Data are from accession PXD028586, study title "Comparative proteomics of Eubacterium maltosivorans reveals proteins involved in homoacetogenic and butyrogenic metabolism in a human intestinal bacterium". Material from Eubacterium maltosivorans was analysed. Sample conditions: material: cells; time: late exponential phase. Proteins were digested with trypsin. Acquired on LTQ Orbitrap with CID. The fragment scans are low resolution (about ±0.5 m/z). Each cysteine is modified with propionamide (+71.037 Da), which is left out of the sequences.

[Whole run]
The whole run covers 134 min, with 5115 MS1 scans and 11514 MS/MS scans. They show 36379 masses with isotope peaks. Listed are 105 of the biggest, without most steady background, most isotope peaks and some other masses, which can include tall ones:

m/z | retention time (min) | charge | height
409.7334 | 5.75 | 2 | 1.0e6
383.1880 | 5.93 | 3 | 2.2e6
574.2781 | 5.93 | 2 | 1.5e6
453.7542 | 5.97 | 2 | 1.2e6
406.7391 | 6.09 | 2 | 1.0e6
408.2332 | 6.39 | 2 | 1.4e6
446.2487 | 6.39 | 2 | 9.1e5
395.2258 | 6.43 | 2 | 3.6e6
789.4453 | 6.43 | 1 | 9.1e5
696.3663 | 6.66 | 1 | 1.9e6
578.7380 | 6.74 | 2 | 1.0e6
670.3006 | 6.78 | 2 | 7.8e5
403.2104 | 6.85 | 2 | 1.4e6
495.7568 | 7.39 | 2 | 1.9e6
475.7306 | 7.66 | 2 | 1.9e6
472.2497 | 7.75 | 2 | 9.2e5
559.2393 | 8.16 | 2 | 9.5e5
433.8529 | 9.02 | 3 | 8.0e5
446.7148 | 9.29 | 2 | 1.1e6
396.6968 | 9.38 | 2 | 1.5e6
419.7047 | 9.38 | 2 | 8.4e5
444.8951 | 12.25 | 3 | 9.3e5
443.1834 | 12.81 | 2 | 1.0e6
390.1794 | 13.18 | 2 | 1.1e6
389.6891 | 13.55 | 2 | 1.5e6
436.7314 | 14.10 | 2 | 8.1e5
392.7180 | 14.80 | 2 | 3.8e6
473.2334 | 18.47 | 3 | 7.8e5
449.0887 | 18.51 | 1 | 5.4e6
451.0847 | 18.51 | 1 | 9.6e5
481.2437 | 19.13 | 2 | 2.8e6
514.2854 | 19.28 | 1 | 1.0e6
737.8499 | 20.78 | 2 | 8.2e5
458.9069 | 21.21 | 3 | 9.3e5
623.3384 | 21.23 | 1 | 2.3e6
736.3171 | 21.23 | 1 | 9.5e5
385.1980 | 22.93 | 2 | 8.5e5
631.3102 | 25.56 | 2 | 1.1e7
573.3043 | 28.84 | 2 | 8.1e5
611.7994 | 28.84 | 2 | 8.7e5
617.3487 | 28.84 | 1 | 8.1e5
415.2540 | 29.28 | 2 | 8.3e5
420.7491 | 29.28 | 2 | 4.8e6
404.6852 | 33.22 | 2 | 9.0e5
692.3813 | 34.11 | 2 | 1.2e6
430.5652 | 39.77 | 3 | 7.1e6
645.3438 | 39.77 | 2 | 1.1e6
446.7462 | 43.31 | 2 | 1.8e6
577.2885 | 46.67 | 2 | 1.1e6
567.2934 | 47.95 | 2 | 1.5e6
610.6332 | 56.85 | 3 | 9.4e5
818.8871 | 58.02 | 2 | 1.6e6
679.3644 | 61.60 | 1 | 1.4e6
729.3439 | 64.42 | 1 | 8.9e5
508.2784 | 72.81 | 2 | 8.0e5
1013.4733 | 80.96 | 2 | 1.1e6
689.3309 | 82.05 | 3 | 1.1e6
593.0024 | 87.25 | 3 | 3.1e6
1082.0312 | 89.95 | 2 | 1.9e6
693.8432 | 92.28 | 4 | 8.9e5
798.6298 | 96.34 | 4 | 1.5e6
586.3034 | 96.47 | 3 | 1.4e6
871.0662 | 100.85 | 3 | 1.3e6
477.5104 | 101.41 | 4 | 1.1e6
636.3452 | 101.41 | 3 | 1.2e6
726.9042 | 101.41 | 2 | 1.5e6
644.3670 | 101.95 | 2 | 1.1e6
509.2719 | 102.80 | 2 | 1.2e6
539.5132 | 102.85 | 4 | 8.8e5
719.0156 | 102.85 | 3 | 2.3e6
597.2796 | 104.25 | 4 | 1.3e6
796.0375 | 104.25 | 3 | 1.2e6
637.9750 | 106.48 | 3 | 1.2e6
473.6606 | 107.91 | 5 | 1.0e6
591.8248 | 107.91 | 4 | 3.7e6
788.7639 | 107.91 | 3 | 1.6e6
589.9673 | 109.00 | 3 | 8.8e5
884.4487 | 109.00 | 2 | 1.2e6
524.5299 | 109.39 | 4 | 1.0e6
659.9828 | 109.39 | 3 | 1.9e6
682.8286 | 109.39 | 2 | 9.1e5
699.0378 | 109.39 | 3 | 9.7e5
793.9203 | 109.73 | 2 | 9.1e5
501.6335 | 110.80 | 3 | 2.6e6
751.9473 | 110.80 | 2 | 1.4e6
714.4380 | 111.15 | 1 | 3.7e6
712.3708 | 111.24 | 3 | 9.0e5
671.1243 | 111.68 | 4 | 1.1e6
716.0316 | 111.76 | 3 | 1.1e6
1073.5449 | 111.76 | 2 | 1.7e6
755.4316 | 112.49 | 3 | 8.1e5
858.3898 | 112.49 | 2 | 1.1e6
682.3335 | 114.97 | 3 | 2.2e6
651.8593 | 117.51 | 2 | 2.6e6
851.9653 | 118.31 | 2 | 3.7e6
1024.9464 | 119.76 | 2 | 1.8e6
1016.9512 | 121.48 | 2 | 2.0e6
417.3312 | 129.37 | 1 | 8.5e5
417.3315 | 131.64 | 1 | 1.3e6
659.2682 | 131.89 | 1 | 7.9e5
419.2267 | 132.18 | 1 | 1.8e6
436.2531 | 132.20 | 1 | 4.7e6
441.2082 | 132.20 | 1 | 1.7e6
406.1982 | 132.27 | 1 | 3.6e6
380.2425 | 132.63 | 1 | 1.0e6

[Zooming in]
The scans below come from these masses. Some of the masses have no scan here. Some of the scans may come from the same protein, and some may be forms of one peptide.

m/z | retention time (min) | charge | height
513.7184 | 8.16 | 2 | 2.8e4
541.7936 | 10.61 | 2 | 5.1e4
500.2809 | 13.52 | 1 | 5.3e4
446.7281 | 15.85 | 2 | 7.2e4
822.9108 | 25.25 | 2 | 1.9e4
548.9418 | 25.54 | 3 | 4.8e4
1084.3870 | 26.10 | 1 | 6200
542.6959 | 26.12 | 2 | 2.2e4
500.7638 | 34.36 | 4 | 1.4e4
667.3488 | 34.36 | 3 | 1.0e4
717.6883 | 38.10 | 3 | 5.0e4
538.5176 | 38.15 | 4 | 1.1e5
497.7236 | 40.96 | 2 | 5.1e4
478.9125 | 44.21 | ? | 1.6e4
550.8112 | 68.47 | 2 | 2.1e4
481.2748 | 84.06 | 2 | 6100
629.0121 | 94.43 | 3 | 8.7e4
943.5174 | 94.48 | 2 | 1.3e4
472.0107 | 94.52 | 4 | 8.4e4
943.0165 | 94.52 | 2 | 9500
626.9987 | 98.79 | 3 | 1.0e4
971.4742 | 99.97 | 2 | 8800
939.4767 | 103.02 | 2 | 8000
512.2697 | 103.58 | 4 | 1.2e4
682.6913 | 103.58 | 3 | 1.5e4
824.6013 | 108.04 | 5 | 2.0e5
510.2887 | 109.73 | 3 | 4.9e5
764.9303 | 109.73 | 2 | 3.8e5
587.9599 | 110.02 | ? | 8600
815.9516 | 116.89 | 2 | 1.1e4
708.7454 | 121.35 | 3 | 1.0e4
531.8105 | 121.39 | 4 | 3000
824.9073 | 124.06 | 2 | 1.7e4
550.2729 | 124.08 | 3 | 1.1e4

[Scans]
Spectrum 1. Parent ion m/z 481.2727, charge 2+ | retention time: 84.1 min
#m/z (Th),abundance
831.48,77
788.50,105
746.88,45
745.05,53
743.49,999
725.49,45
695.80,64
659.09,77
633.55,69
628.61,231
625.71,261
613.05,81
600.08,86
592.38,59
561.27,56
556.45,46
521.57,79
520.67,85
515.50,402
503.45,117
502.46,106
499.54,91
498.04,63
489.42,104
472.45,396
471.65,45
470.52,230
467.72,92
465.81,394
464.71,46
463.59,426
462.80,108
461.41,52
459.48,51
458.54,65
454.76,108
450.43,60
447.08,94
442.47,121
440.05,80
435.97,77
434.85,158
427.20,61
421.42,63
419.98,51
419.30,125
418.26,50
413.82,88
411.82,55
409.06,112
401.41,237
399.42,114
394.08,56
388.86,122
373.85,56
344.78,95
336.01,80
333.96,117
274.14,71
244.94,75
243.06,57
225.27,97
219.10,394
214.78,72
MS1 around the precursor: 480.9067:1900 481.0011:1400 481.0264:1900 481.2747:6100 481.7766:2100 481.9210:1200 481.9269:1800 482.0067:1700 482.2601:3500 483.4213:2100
Ranking:
#1 AFDIQIVR - strong
Protein: NADH-quinone oxidoreductase subunit NuoF (CPZ25_002045, A0A4P9C6C5)
Identified fragments: 274.14 is y2, 515.50 is y4, 628.61 is y5, 743.49 is y6, 219.10 is b2, 333.96 is b3, 447.08 is b4, 725.49 is y6-H2O, 472.45 is prec-H2O++

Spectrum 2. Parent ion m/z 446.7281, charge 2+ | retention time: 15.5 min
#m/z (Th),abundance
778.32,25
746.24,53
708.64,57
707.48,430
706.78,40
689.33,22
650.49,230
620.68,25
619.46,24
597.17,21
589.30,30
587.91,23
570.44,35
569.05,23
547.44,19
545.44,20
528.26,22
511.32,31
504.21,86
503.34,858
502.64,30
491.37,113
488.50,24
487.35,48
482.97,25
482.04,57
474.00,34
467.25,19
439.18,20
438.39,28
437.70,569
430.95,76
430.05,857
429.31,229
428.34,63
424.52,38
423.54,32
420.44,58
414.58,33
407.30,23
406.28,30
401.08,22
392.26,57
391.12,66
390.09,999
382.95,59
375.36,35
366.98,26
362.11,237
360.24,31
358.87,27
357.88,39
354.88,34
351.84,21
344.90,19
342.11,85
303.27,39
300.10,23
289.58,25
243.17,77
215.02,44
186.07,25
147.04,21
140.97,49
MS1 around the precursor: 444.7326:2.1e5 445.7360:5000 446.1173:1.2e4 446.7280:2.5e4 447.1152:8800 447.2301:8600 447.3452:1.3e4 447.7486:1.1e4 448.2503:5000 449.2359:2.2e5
Ranking:
#1 GGAGFPTGTK - strong
Protein: NADH-quinone oxidoreductase subunit NuoF (CPZ25_002045, A0A4P9C6C5)
Identified fragments: 147.04 is y1, 406.28 is y4, 503.34 is y5, 650.49 is y6, 707.48 is y7, 186.07 is b3, 243.17 is b4, 487.35 is b6, 689.33 is y7-H2O, 362.11 is a5, 390.09 is b5 or y8++, 437.70 is prec-H2O++, 504.21 is y5 iso1, 708.64 is y7 iso1

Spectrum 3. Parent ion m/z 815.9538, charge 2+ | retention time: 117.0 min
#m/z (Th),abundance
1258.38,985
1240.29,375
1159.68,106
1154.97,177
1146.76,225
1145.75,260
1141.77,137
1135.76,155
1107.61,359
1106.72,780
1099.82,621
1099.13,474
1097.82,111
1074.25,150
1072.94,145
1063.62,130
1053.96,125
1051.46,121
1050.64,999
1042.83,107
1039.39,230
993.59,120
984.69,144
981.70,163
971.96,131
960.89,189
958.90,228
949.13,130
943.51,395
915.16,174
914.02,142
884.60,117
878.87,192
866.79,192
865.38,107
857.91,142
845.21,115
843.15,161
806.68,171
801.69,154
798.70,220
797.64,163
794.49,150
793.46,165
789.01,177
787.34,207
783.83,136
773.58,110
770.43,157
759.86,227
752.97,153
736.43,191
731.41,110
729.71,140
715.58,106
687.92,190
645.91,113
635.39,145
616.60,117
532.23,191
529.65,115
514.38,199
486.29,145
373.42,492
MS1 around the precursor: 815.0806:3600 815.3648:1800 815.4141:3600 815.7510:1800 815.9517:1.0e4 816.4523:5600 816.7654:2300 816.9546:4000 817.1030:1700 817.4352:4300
Ranking:
#1 TVAFLPSNLMAITPR - very strong
Protein: DNA-processing protein DprA (CPZ25_003480, A0A4P9C4Y2)
Identified fragments: 373.42 is y3, 486.29 is y4, 1099.82 is y10, 532.23 is b5, 943.51 is b9, 1145.75 is b11, 514.38 is b5-H2O, 1146.76 is b11 iso1

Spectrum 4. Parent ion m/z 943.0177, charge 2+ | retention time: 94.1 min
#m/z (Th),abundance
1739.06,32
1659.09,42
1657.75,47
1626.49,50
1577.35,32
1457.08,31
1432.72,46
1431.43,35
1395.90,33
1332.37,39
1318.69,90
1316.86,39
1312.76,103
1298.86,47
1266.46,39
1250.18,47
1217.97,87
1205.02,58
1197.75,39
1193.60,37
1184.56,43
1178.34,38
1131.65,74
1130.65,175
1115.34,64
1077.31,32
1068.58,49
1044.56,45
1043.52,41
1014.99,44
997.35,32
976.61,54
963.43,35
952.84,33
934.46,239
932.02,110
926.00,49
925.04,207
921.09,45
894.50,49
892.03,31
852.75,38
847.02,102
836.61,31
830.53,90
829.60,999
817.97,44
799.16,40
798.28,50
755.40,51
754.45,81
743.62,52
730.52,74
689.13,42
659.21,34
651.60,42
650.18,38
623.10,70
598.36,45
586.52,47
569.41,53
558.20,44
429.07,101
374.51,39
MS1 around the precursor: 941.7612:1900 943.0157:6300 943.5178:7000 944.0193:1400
Ranking:
#1 VKPEDADSIIKDTVLGGK - very strong
Protein: NADH-quinone oxidoreductase subunit NuoF (CPZ25_002045, A0A4P9C6C5)
Identified fragments: 1130.65 is y11, 1316.86 is y13, 1657.75 is y16, 829.60 is y16++, 569.41 is b5, 1068.58 is b10, 1739.06 is b17, 1298.86 is y13-H2O, 1131.65 is y11 iso1

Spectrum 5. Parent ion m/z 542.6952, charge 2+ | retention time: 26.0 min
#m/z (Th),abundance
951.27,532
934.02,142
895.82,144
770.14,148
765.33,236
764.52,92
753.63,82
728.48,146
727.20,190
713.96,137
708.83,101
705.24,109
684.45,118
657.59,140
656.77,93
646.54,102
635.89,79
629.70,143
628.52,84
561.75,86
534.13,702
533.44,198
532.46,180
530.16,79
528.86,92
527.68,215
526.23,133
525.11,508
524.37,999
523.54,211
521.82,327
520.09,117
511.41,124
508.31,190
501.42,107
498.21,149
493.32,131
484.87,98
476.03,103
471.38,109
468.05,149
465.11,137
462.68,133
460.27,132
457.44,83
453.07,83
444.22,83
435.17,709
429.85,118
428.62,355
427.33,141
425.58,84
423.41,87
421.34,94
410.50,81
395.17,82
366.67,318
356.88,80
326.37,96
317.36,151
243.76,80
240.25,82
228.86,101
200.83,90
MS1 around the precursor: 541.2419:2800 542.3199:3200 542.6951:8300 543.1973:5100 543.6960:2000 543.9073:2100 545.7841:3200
Ranking:
#1 MFDQNEGED - strong
Protein: DNA-binding transcriptional regulator (CPZ25_008655, A0A4P9C7G8)
Identified fragments: 635.89 is b5, 765.33 is b6, 951.27 is b8, 534.13 is prec-H2O++

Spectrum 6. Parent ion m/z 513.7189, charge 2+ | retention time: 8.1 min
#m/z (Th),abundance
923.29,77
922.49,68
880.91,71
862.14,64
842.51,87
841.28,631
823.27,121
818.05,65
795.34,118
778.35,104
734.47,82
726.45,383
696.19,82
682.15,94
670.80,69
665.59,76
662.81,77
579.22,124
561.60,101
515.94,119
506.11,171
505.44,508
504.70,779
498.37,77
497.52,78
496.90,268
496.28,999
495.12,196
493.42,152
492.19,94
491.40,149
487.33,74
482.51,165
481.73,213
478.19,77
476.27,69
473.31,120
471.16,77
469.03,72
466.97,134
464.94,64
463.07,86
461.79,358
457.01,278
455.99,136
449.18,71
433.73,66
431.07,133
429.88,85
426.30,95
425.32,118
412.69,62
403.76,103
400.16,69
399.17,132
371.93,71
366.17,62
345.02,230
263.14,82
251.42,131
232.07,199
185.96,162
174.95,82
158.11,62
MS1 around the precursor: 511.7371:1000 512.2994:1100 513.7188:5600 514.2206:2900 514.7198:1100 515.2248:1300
Ranking:
#1 NADM(ox)SM(ox)LGR - very strong
Protein: Chaperonin GroEL (groL, A0A4P9CBZ7)
Identified fragments: 174.95 is y1, 232.07 is y2, 345.02 is y3, 492.19 is y4, 579.22 is y5, 726.45 is y6, 841.28 is y7, 185.96 is b2, 682.15 is b6, 795.34 is b7, 823.27 is y7-H2O, 431.07 is b4-NH3, 504.70 is prec-H2O++

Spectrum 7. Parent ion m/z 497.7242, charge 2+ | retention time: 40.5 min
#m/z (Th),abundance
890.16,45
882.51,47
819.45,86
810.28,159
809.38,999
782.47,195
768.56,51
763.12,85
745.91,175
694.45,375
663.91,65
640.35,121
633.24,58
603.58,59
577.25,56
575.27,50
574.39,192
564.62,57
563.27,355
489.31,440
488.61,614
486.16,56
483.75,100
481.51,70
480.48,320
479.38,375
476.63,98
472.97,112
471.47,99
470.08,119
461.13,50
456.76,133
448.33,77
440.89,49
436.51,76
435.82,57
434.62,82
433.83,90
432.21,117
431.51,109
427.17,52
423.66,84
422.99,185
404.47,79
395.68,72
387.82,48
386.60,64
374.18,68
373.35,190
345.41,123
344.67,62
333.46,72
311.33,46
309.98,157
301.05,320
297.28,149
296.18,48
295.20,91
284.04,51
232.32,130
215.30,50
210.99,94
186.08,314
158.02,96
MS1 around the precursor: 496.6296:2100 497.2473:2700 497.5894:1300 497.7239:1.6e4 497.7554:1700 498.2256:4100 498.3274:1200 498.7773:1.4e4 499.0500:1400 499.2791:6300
Compared with scan 6, the neutral mass is about 31.99 Da lighter. Recurring here: scan 6's b2, y2 and y3. Shifted by that mass: scan 6's y6 to 694.45, y7 to 809.38.
Ranking:
#1 NADMSMLGR - very strong
Protein: Chaperonin GroEL (groL, A0A4P9CBZ7)
Identified fragments: 232.32 is y2, 345.41 is y3, 563.27 is y5, 694.45 is y6, 809.38 is y7, 440.89 is y8++, 186.08 is b2, 301.05 is b3, 432.21 is b4, 284.04 is b3-NH3, 633.24 is b6-NH3, 158.02 is a2 or y1-NH3, 488.61 is prec-H2O++, 810.28 is y7 iso1

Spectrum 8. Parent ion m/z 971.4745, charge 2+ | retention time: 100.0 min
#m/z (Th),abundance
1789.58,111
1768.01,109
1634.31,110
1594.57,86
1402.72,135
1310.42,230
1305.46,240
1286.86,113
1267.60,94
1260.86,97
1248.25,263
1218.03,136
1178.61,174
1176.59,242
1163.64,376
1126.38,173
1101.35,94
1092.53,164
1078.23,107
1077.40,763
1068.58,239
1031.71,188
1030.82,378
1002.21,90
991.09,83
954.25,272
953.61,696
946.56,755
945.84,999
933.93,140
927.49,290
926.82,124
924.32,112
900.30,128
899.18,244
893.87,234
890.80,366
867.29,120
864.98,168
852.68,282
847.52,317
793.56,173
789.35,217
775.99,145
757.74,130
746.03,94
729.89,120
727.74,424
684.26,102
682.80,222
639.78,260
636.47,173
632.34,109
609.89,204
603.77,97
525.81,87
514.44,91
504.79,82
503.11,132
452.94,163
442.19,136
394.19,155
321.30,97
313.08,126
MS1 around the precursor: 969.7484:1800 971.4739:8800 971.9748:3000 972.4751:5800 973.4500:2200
Ranking:
#1 EASVYSEVVPYDVSIER - weak
Protein: GMP synthase [glutamine-hydrolyzing] (guaA, A0A4P9C9D4), if the peptide is right
Identified fragments: 1077.40 is y9, 1176.59 is y10, 1305.46 is y11, 1078.23 is y9 iso1

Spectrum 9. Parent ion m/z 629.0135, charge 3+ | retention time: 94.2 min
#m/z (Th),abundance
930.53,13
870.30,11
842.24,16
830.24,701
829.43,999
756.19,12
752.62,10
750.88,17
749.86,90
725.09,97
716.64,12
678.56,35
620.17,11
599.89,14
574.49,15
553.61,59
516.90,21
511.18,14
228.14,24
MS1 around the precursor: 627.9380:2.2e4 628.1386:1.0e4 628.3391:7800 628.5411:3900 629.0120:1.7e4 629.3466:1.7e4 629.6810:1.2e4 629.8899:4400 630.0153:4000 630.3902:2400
Ranking:
#1 VKPEDADSIIKDTVLGGK - strong
Protein: NADH-quinone oxidoreductase subunit NuoF (CPZ25_002045, A0A4P9C6C5)
Identified fragments: 930.53 is y9, 829.43 is y16++, 553.61 is y16+++, 228.14 is b2

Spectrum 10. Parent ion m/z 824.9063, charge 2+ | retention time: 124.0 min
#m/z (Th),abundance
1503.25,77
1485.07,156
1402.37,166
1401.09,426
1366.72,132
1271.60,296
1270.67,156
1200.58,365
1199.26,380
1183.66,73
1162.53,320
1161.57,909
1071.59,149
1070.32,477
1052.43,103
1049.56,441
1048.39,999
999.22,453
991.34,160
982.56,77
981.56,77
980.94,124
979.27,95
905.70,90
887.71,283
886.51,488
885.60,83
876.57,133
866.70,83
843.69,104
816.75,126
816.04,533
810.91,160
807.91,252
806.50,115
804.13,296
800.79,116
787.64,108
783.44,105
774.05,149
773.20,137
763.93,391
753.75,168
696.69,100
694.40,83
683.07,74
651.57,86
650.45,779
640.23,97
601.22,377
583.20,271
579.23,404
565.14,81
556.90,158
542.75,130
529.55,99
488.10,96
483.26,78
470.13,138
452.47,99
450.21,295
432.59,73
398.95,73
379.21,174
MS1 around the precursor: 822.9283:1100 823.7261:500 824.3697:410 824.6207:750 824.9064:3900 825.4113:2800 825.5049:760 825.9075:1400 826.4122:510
Ranking:
#1 AADTEIGDLIAEAMTK - very strong
Protein: Chaperonin GroEL (groL, A0A4P9CBZ7)
Identified fragments: 379.21 is y3, 450.21 is y4, 579.23 is y5, 650.45 is y6, 876.57 is y8, 991.34 is y9, 1048.39 is y10, 1161.57 is y11, 753.75 is y14++, 488.10 is b5, 601.22 is b6, 773.20 is b8, 886.51 is b9, 999.22 is b10, 1070.32 is b11, 1270.67 is b13, 470.13 is b5-H2O, 583.20 is b6-H2O, 640.23 is b7-H2O, 981.56 is b10-H2O, 982.56 is b10-NH3, 1052.43 is b11-H2O, 816.04 is prec-H2O++, 651.57 is y6 iso1, 887.71 is b9 iso1, 1049.56 is y10 iso1, 1162.53 is y11 iso1

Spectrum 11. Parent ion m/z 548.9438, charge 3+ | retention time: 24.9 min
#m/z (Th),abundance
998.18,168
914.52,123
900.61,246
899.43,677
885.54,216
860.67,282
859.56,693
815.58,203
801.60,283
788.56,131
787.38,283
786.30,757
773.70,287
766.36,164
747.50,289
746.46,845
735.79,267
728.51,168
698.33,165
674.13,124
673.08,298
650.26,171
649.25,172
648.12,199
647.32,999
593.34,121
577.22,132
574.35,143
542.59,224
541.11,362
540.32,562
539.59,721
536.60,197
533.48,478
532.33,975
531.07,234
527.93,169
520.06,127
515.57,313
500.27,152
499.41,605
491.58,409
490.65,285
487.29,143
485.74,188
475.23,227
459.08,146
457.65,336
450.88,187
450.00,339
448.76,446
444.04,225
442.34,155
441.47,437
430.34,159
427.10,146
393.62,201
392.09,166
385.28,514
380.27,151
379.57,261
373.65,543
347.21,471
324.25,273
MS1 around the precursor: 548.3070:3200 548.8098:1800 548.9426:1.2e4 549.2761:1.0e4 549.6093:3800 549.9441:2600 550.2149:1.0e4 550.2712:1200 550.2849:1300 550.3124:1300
Ranking:
#1 VDKDNTIIVDGQGDR - very strong
Protein: Chaperonin GroEL (groL, A0A4P9CBZ7)
Identified fragments: 347.21 is y3, 475.23 is y4, 532.33 is y5, 647.32 is y6, 746.46 is y7, 373.65 is y7++, 859.56 is y8, 773.70 is y14++, 786.30 is b7, 899.43 is b8, 430.34 is y8++ or a4, 747.50 is y7 iso1, 787.38 is b7 iso1, 860.67 is y8 iso1, 900.61 is b8 iso1

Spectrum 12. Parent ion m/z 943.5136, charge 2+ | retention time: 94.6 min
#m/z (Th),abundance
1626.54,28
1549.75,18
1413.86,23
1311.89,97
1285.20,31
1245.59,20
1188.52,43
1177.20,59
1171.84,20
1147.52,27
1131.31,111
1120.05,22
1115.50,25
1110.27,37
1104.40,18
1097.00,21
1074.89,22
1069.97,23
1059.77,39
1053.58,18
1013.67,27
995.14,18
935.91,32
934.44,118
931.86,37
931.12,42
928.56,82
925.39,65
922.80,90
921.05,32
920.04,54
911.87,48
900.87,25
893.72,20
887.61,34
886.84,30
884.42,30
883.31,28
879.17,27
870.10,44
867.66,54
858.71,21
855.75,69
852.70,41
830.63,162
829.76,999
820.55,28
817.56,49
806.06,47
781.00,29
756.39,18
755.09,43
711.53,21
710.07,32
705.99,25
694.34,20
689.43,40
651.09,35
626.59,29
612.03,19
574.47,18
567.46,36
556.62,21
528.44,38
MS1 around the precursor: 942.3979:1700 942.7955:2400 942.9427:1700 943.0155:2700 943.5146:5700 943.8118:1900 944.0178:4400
Ranking:
#1 VKPEDADSIIKDTVLGGK as its M+1 isotope - very strong
Protein: NADH-quinone oxidoreductase subunit NuoF (CPZ25_002045, A0A4P9C6C5)
Identified fragments: 574.47 is y6, 689.43 is y7, 817.56 is y8, 781.00 is y15++, 829.76 is y16++, 893.72 is y17++, 1311.89 is b12, 1413.86 is y14-H2O

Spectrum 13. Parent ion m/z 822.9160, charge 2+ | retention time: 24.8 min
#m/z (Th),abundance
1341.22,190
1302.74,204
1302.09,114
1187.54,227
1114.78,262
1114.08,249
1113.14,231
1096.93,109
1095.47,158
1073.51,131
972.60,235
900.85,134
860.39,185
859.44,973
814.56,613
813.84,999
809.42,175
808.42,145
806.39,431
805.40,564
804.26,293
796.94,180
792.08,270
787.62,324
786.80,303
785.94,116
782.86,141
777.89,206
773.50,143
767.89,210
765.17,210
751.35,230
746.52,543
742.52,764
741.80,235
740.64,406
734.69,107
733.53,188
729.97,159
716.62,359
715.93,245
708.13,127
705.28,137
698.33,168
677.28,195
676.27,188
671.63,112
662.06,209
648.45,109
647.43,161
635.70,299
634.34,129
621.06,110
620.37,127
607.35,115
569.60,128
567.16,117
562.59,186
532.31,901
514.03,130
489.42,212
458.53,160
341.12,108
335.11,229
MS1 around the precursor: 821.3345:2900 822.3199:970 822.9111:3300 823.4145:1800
The same neutral mass as scan 11, in a different charge state and at about the same time. Recurring here: that scan's y5, y6, y7, y8 and y14++.
Ranking:
#1 VDKDNTIIVDGQGDR - very strong
Protein: Chaperonin GroEL (groL, A0A4P9CBZ7)
Identified fragments: 532.31 is y5, 647.43 is y6, 746.52 is y7, 859.44 is y8, 972.60 is y9, 1073.51 is y10, 1187.54 is y11, 1302.74 is y12, 715.93 is y13++, 773.50 is y14++, 813.84 is prec-H2O++, 860.39 is y8 iso1

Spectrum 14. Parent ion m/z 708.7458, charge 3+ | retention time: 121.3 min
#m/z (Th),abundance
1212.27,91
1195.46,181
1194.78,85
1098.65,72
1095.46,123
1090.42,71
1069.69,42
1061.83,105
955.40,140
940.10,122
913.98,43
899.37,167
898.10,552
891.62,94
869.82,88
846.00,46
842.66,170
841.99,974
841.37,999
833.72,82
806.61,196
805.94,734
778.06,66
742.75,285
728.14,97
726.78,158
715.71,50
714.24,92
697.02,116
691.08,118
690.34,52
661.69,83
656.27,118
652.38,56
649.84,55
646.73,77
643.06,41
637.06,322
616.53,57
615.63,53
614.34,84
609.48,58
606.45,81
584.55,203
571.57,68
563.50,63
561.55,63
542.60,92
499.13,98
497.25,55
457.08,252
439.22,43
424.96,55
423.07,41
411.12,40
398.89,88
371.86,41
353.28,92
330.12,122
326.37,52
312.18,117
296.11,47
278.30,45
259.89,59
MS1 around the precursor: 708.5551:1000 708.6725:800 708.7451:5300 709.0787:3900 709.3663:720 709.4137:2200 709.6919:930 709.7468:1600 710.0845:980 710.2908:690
Ranking:
#1 ESLIAGVDKLADAVKVTLGPK - very strong
Protein: Chaperonin GroEL (groL, A0A4P9CBZ7)
Identified fragments: 614.34 is y6, 742.75 is y7, 371.86 is y7++, 457.08 is y9++, 1098.65 is y11, 606.45 is y12++, 728.14 is y14++, 841.99 is y17++, 561.55 is y17+++, 898.10 is y18++, 637.06 is y19+++, 330.12 is b3, 571.57 is b6, 661.69 is y13-H2O++, 312.18 is b3-H2O, 652.38 is b7-H2O, 805.94 is y16++ or b16++, 1194.78 is b12-H2O or y12-NH3

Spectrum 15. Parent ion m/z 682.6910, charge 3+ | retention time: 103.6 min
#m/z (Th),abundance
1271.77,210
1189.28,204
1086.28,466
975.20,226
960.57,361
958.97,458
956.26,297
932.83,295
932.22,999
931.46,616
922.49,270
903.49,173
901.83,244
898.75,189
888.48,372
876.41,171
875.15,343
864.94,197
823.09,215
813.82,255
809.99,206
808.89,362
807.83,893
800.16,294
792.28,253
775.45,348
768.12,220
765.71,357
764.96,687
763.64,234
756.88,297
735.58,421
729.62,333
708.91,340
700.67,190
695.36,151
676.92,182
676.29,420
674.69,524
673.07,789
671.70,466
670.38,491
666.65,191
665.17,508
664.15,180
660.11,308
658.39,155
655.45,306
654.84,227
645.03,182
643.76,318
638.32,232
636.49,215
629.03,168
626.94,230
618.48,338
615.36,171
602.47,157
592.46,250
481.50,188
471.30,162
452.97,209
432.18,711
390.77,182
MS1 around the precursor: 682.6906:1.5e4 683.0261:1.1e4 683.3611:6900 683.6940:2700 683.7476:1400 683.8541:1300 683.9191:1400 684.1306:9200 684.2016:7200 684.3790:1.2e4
Ranking:
#1 ALSMDADRIIGKVEDSGIR - very strong
Protein: NADH-quinone oxidoreductase subunit NuoF (CPZ25_002045, A0A4P9C6C5)
Identified fragments: 432.18 is y4, 676.29 is y6, 775.45 is y7, 903.49 is y8, 960.57 is y9, 671.70 is y12++, 729.62 is y13++, 764.96 is y14++, 592.46 is y16+++, 931.46 is y17++, 1271.77 is b12, 636.49 is b12++, 807.83 is b15++

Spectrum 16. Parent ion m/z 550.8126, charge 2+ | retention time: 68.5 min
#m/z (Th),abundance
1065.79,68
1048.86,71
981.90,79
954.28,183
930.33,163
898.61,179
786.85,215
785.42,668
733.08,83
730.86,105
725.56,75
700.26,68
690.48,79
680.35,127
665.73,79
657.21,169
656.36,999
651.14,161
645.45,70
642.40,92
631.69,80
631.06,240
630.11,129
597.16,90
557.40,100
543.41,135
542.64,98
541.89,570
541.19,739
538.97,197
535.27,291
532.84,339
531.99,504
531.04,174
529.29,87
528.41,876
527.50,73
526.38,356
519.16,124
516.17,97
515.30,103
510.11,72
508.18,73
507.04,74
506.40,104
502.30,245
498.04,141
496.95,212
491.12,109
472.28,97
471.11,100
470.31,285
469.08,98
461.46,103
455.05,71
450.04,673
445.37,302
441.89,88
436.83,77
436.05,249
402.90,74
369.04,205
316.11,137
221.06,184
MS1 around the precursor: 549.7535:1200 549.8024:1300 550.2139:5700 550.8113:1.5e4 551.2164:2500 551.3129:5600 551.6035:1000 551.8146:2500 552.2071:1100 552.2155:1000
Ranking:
#1 SDIEVSPLIK - strong
Protein: NADH-quinone oxidoreductase subunit NuoF (CPZ25_002045, A0A4P9C6C5)
Identified fragments: 470.31 is y4, 557.40 is y5, 656.36 is y6, 785.42 is y7, 898.61 is y8, 450.04 is y8++, 316.11 is b3, 445.37 is b4, 631.06 is b6, 954.28 is b9, 700.26 is a7, 541.89 is prec-H2O++, 657.21 is y6 iso1

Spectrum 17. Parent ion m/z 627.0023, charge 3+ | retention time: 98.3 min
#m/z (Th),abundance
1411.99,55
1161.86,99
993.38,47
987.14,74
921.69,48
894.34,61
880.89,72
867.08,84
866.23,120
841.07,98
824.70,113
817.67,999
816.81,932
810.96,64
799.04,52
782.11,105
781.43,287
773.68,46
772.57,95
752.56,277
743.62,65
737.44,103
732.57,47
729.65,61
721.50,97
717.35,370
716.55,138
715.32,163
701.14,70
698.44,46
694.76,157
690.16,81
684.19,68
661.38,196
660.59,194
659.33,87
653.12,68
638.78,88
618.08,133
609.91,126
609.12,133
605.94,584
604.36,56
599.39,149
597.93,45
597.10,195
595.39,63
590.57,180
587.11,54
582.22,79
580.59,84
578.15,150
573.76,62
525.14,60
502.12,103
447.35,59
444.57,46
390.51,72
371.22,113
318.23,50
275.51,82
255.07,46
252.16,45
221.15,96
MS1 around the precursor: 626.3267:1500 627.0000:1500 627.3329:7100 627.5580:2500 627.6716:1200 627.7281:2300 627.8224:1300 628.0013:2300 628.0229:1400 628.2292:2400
Ranking:
#1 M(ox)VAELDNPYILITDKK - very strong
Protein: Chaperonin GroEL (groL, A0A4P9CBZ7)
Identified fragments: 604.36 is y5, 717.35 is y6, 660.59 is y11++, 781.43 is y13++, 816.81 is y14++, 578.15 is y15+++, 318.23 is b3, 447.35 is b4, 525.14 is b9++, 638.78 is b11++, 694.76 is b12++

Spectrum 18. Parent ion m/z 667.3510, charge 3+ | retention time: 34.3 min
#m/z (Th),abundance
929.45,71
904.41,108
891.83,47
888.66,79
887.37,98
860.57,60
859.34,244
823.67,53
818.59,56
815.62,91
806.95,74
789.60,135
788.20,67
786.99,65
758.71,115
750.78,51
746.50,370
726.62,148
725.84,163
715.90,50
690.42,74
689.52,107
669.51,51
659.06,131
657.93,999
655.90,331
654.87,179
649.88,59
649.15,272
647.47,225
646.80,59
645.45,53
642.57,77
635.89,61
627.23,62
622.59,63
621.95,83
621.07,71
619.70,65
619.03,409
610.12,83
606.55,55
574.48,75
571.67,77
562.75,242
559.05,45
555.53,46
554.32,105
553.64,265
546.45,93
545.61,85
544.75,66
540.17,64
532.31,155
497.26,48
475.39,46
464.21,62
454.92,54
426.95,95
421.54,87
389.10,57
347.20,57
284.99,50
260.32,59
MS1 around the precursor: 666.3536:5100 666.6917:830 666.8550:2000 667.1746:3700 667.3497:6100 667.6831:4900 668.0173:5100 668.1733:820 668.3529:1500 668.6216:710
Relative to scan 13, the neutral mass is about 355.21 Da heavier. Recurring here: that scan's y5, y6, y7 and y8.
Ranking:
#1 QVKVDKDNTIIVDGQGDR - very strong
Protein: Chaperonin GroEL (groL, A0A4P9CBZ7)
Identified fragments: 347.20 is y3, 475.39 is y4, 532.31 is y5, 647.47 is y6, 746.50 is y7, 859.34 is y8, 887.37 is y16++, 619.03 is b11-H2O++ or y17-H2O+++

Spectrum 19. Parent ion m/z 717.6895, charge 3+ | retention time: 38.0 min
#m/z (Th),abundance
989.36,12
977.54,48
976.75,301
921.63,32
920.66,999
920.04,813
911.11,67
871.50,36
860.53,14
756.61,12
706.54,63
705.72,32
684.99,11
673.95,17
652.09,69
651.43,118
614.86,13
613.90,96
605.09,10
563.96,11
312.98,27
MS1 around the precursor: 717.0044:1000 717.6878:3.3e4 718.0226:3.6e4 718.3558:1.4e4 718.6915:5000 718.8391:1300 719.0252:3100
Ranking:
#1 AQIPETTSDYDKEKLQER - strong
Protein: Chaperonin GroEL (groL, A0A4P9CBZ7)
Identified fragments: 705.72 is y11++, 871.50 is y14++, 920.04 is y15++, 613.90 is y15+++, 976.75 is y16++, 651.43 is y16+++, 312.98 is b3, 911.11 is y15-H2O++

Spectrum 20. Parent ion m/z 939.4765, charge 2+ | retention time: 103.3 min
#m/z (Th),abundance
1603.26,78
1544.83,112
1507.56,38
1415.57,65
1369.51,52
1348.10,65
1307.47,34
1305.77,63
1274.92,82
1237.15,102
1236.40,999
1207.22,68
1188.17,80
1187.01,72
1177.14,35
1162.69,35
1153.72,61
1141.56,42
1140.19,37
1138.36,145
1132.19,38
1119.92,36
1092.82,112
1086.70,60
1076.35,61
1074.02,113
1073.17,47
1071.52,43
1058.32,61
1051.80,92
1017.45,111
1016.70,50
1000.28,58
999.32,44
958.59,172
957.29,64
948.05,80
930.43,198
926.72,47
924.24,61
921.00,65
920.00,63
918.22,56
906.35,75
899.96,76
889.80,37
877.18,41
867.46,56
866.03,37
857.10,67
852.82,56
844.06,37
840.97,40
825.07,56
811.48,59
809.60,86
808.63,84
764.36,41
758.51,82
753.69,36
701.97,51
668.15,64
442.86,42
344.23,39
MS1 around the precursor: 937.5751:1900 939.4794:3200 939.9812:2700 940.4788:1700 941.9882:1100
Ranking:
#1 IVYDITSKPPSTIEWE - very strong
Protein: GMP synthase [glutamine-hydrolyzing] (guaA, A0A4P9C9D4)
Identified fragments: 958.59 is y8, 1274.92 is y11, 1017.45 is b9, 1544.83 is b14, 930.43 is prec-H2O++

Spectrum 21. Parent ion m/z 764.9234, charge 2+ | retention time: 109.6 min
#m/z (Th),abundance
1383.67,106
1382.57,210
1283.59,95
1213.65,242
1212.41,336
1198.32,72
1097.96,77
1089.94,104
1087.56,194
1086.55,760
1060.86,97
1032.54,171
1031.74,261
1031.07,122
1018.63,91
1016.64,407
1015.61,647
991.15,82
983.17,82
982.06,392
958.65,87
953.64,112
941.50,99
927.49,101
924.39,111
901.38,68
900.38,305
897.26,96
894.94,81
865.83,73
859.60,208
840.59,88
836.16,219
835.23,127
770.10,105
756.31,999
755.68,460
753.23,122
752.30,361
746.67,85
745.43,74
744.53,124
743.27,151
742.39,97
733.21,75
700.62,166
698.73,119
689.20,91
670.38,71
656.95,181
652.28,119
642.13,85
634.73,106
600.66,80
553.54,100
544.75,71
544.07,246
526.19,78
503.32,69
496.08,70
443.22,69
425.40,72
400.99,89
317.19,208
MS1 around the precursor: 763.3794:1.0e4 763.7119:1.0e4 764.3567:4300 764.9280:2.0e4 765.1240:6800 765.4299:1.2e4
Against scan 14, this peptide measures about 595.38 Da lighter. Moved by the same mass, divided by the ion's charge: scan 14's y11 to 503.32 (y5 here), y17++ to 544.07 (y11++ here), y18++ to 600.66 (y12++ here).
Ranking:
#1 ESLIAGVDKLADAVK - strong
Protein: Chaperonin GroEL (groL, A0A4P9CBZ7)
Identified fragments: 317.19 is y3, 503.32 is y5, 744.53 is y7, 859.60 is y8, 958.65 is y9, 1015.61 is y10, 1086.55 is y11, 544.07 is y11++, 600.66 is y12++, 656.95 is y13++, 700.62 is y14++, 443.22 is b4, 670.38 is b7, 1212.41 is b12, 1283.59 is b13, 941.50 is y9-NH3, 425.40 is b4-H2O, 496.08 is b5-H2O, 652.28 is b7-H2O, 756.31 is prec-H2O++, 745.43 is y7 iso1, 1016.64 is y10 iso1, 1087.56 is y11 iso1

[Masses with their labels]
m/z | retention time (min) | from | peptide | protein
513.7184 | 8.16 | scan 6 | NADM(ox)SM(ox)LGR | groL
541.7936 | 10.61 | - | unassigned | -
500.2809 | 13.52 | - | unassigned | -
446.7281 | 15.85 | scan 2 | GGAGFPTGTK | NADH-quinone oxidoreductase subunit NuoF (A0A4P9C6C5)
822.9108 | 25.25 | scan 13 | VDKDNTIIVDGQGDR | groL
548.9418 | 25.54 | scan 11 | VDKDNTIIVDGQGDR | groL
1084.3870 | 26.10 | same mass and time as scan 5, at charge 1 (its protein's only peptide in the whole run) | MFDQNEGED | DNA-binding transcriptional regulator (A0A4P9C7G8) (rests on one peptide)
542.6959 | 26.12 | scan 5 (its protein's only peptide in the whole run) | MFDQNEGED | DNA-binding transcriptional regulator (A0A4P9C7G8) (rests on one peptide)
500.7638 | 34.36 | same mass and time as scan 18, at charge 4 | QVKVDKDNTIIVDGQGDR | groL
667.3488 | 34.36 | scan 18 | QVKVDKDNTIIVDGQGDR | groL
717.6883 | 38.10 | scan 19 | AQIPETTSDYDKEKLQER | groL
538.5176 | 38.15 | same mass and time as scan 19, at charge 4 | AQIPETTSDYDKEKLQER | groL
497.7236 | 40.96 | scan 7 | NADMSMLGR | groL
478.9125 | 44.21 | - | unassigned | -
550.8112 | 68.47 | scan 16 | SDIEVSPLIK | NADH-quinone oxidoreductase subunit NuoF (A0A4P9C6C5)
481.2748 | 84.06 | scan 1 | AFDIQIVR | NADH-quinone oxidoreductase subunit NuoF (A0A4P9C6C5)
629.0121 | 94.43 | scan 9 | VKPEDADSIIKDTVLGGK | NADH-quinone oxidoreductase subunit NuoF (A0A4P9C6C5)
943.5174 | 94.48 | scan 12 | VKPEDADSIIKDTVLGGK as its M+1 isotope | NADH-quinone oxidoreductase subunit NuoF (A0A4P9C6C5)
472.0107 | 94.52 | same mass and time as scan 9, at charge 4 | VKPEDADSIIKDTVLGGK | NADH-quinone oxidoreductase subunit NuoF (A0A4P9C6C5)
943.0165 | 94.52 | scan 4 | VKPEDADSIIKDTVLGGK | NADH-quinone oxidoreductase subunit NuoF (A0A4P9C6C5)
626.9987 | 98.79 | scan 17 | M(ox)VAELDNPYILITDKK | groL
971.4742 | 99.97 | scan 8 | EASVYSEVVPYDVSIER (only a guess) | guaA, if the peptide is right
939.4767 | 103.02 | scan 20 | IVYDITSKPPSTIEWE | guaA
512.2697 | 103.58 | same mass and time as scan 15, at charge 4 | ALSMDADRIIGKVEDSGIR | NADH-quinone oxidoreductase subunit NuoF (A0A4P9C6C5)
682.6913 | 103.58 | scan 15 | ALSMDADRIIGKVEDSGIR | NADH-quinone oxidoreductase subunit NuoF (A0A4P9C6C5)
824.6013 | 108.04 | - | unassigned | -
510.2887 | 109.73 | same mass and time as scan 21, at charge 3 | ESLIAGVDKLADAVK | groL
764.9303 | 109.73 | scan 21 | ESLIAGVDKLADAVK | groL
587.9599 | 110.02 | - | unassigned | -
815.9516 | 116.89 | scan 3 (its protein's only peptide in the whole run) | TVAFLPSNLMAITPR | DNA-processing protein DprA (A0A4P9C4Y2) (rests on one peptide)
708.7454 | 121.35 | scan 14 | ESLIAGVDKLADAVKVTLGPK | groL
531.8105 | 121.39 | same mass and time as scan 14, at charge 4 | ESLIAGVDKLADAVKVTLGPK | groL
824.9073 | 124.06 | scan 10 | AADTEIGDLIAEAMTK | groL
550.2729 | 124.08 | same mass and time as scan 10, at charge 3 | AADTEIGDLIAEAMTK | groL

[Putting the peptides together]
- Scans 1, 2, 4, 9, 12, 15 and 16: 5 peptides of NADH-quinone oxidoreductase subunit NuoF (CPZ25_002045, A0A4P9C6C5). These scans cover residues 34-43, 69-86, 144-162, 165-174 and 267-274 of its 599 residues.
- Scans 6, 7, 10, 11, 13, 14, 17, 18, 19 and 21: 8 peptides of Chaperonin GroEL (groL, A0A4P9CBZ7). These scans cover residues 13-33, 151-166, 209-224, 309-317, 320-337 and 349-366 of its 542 residues.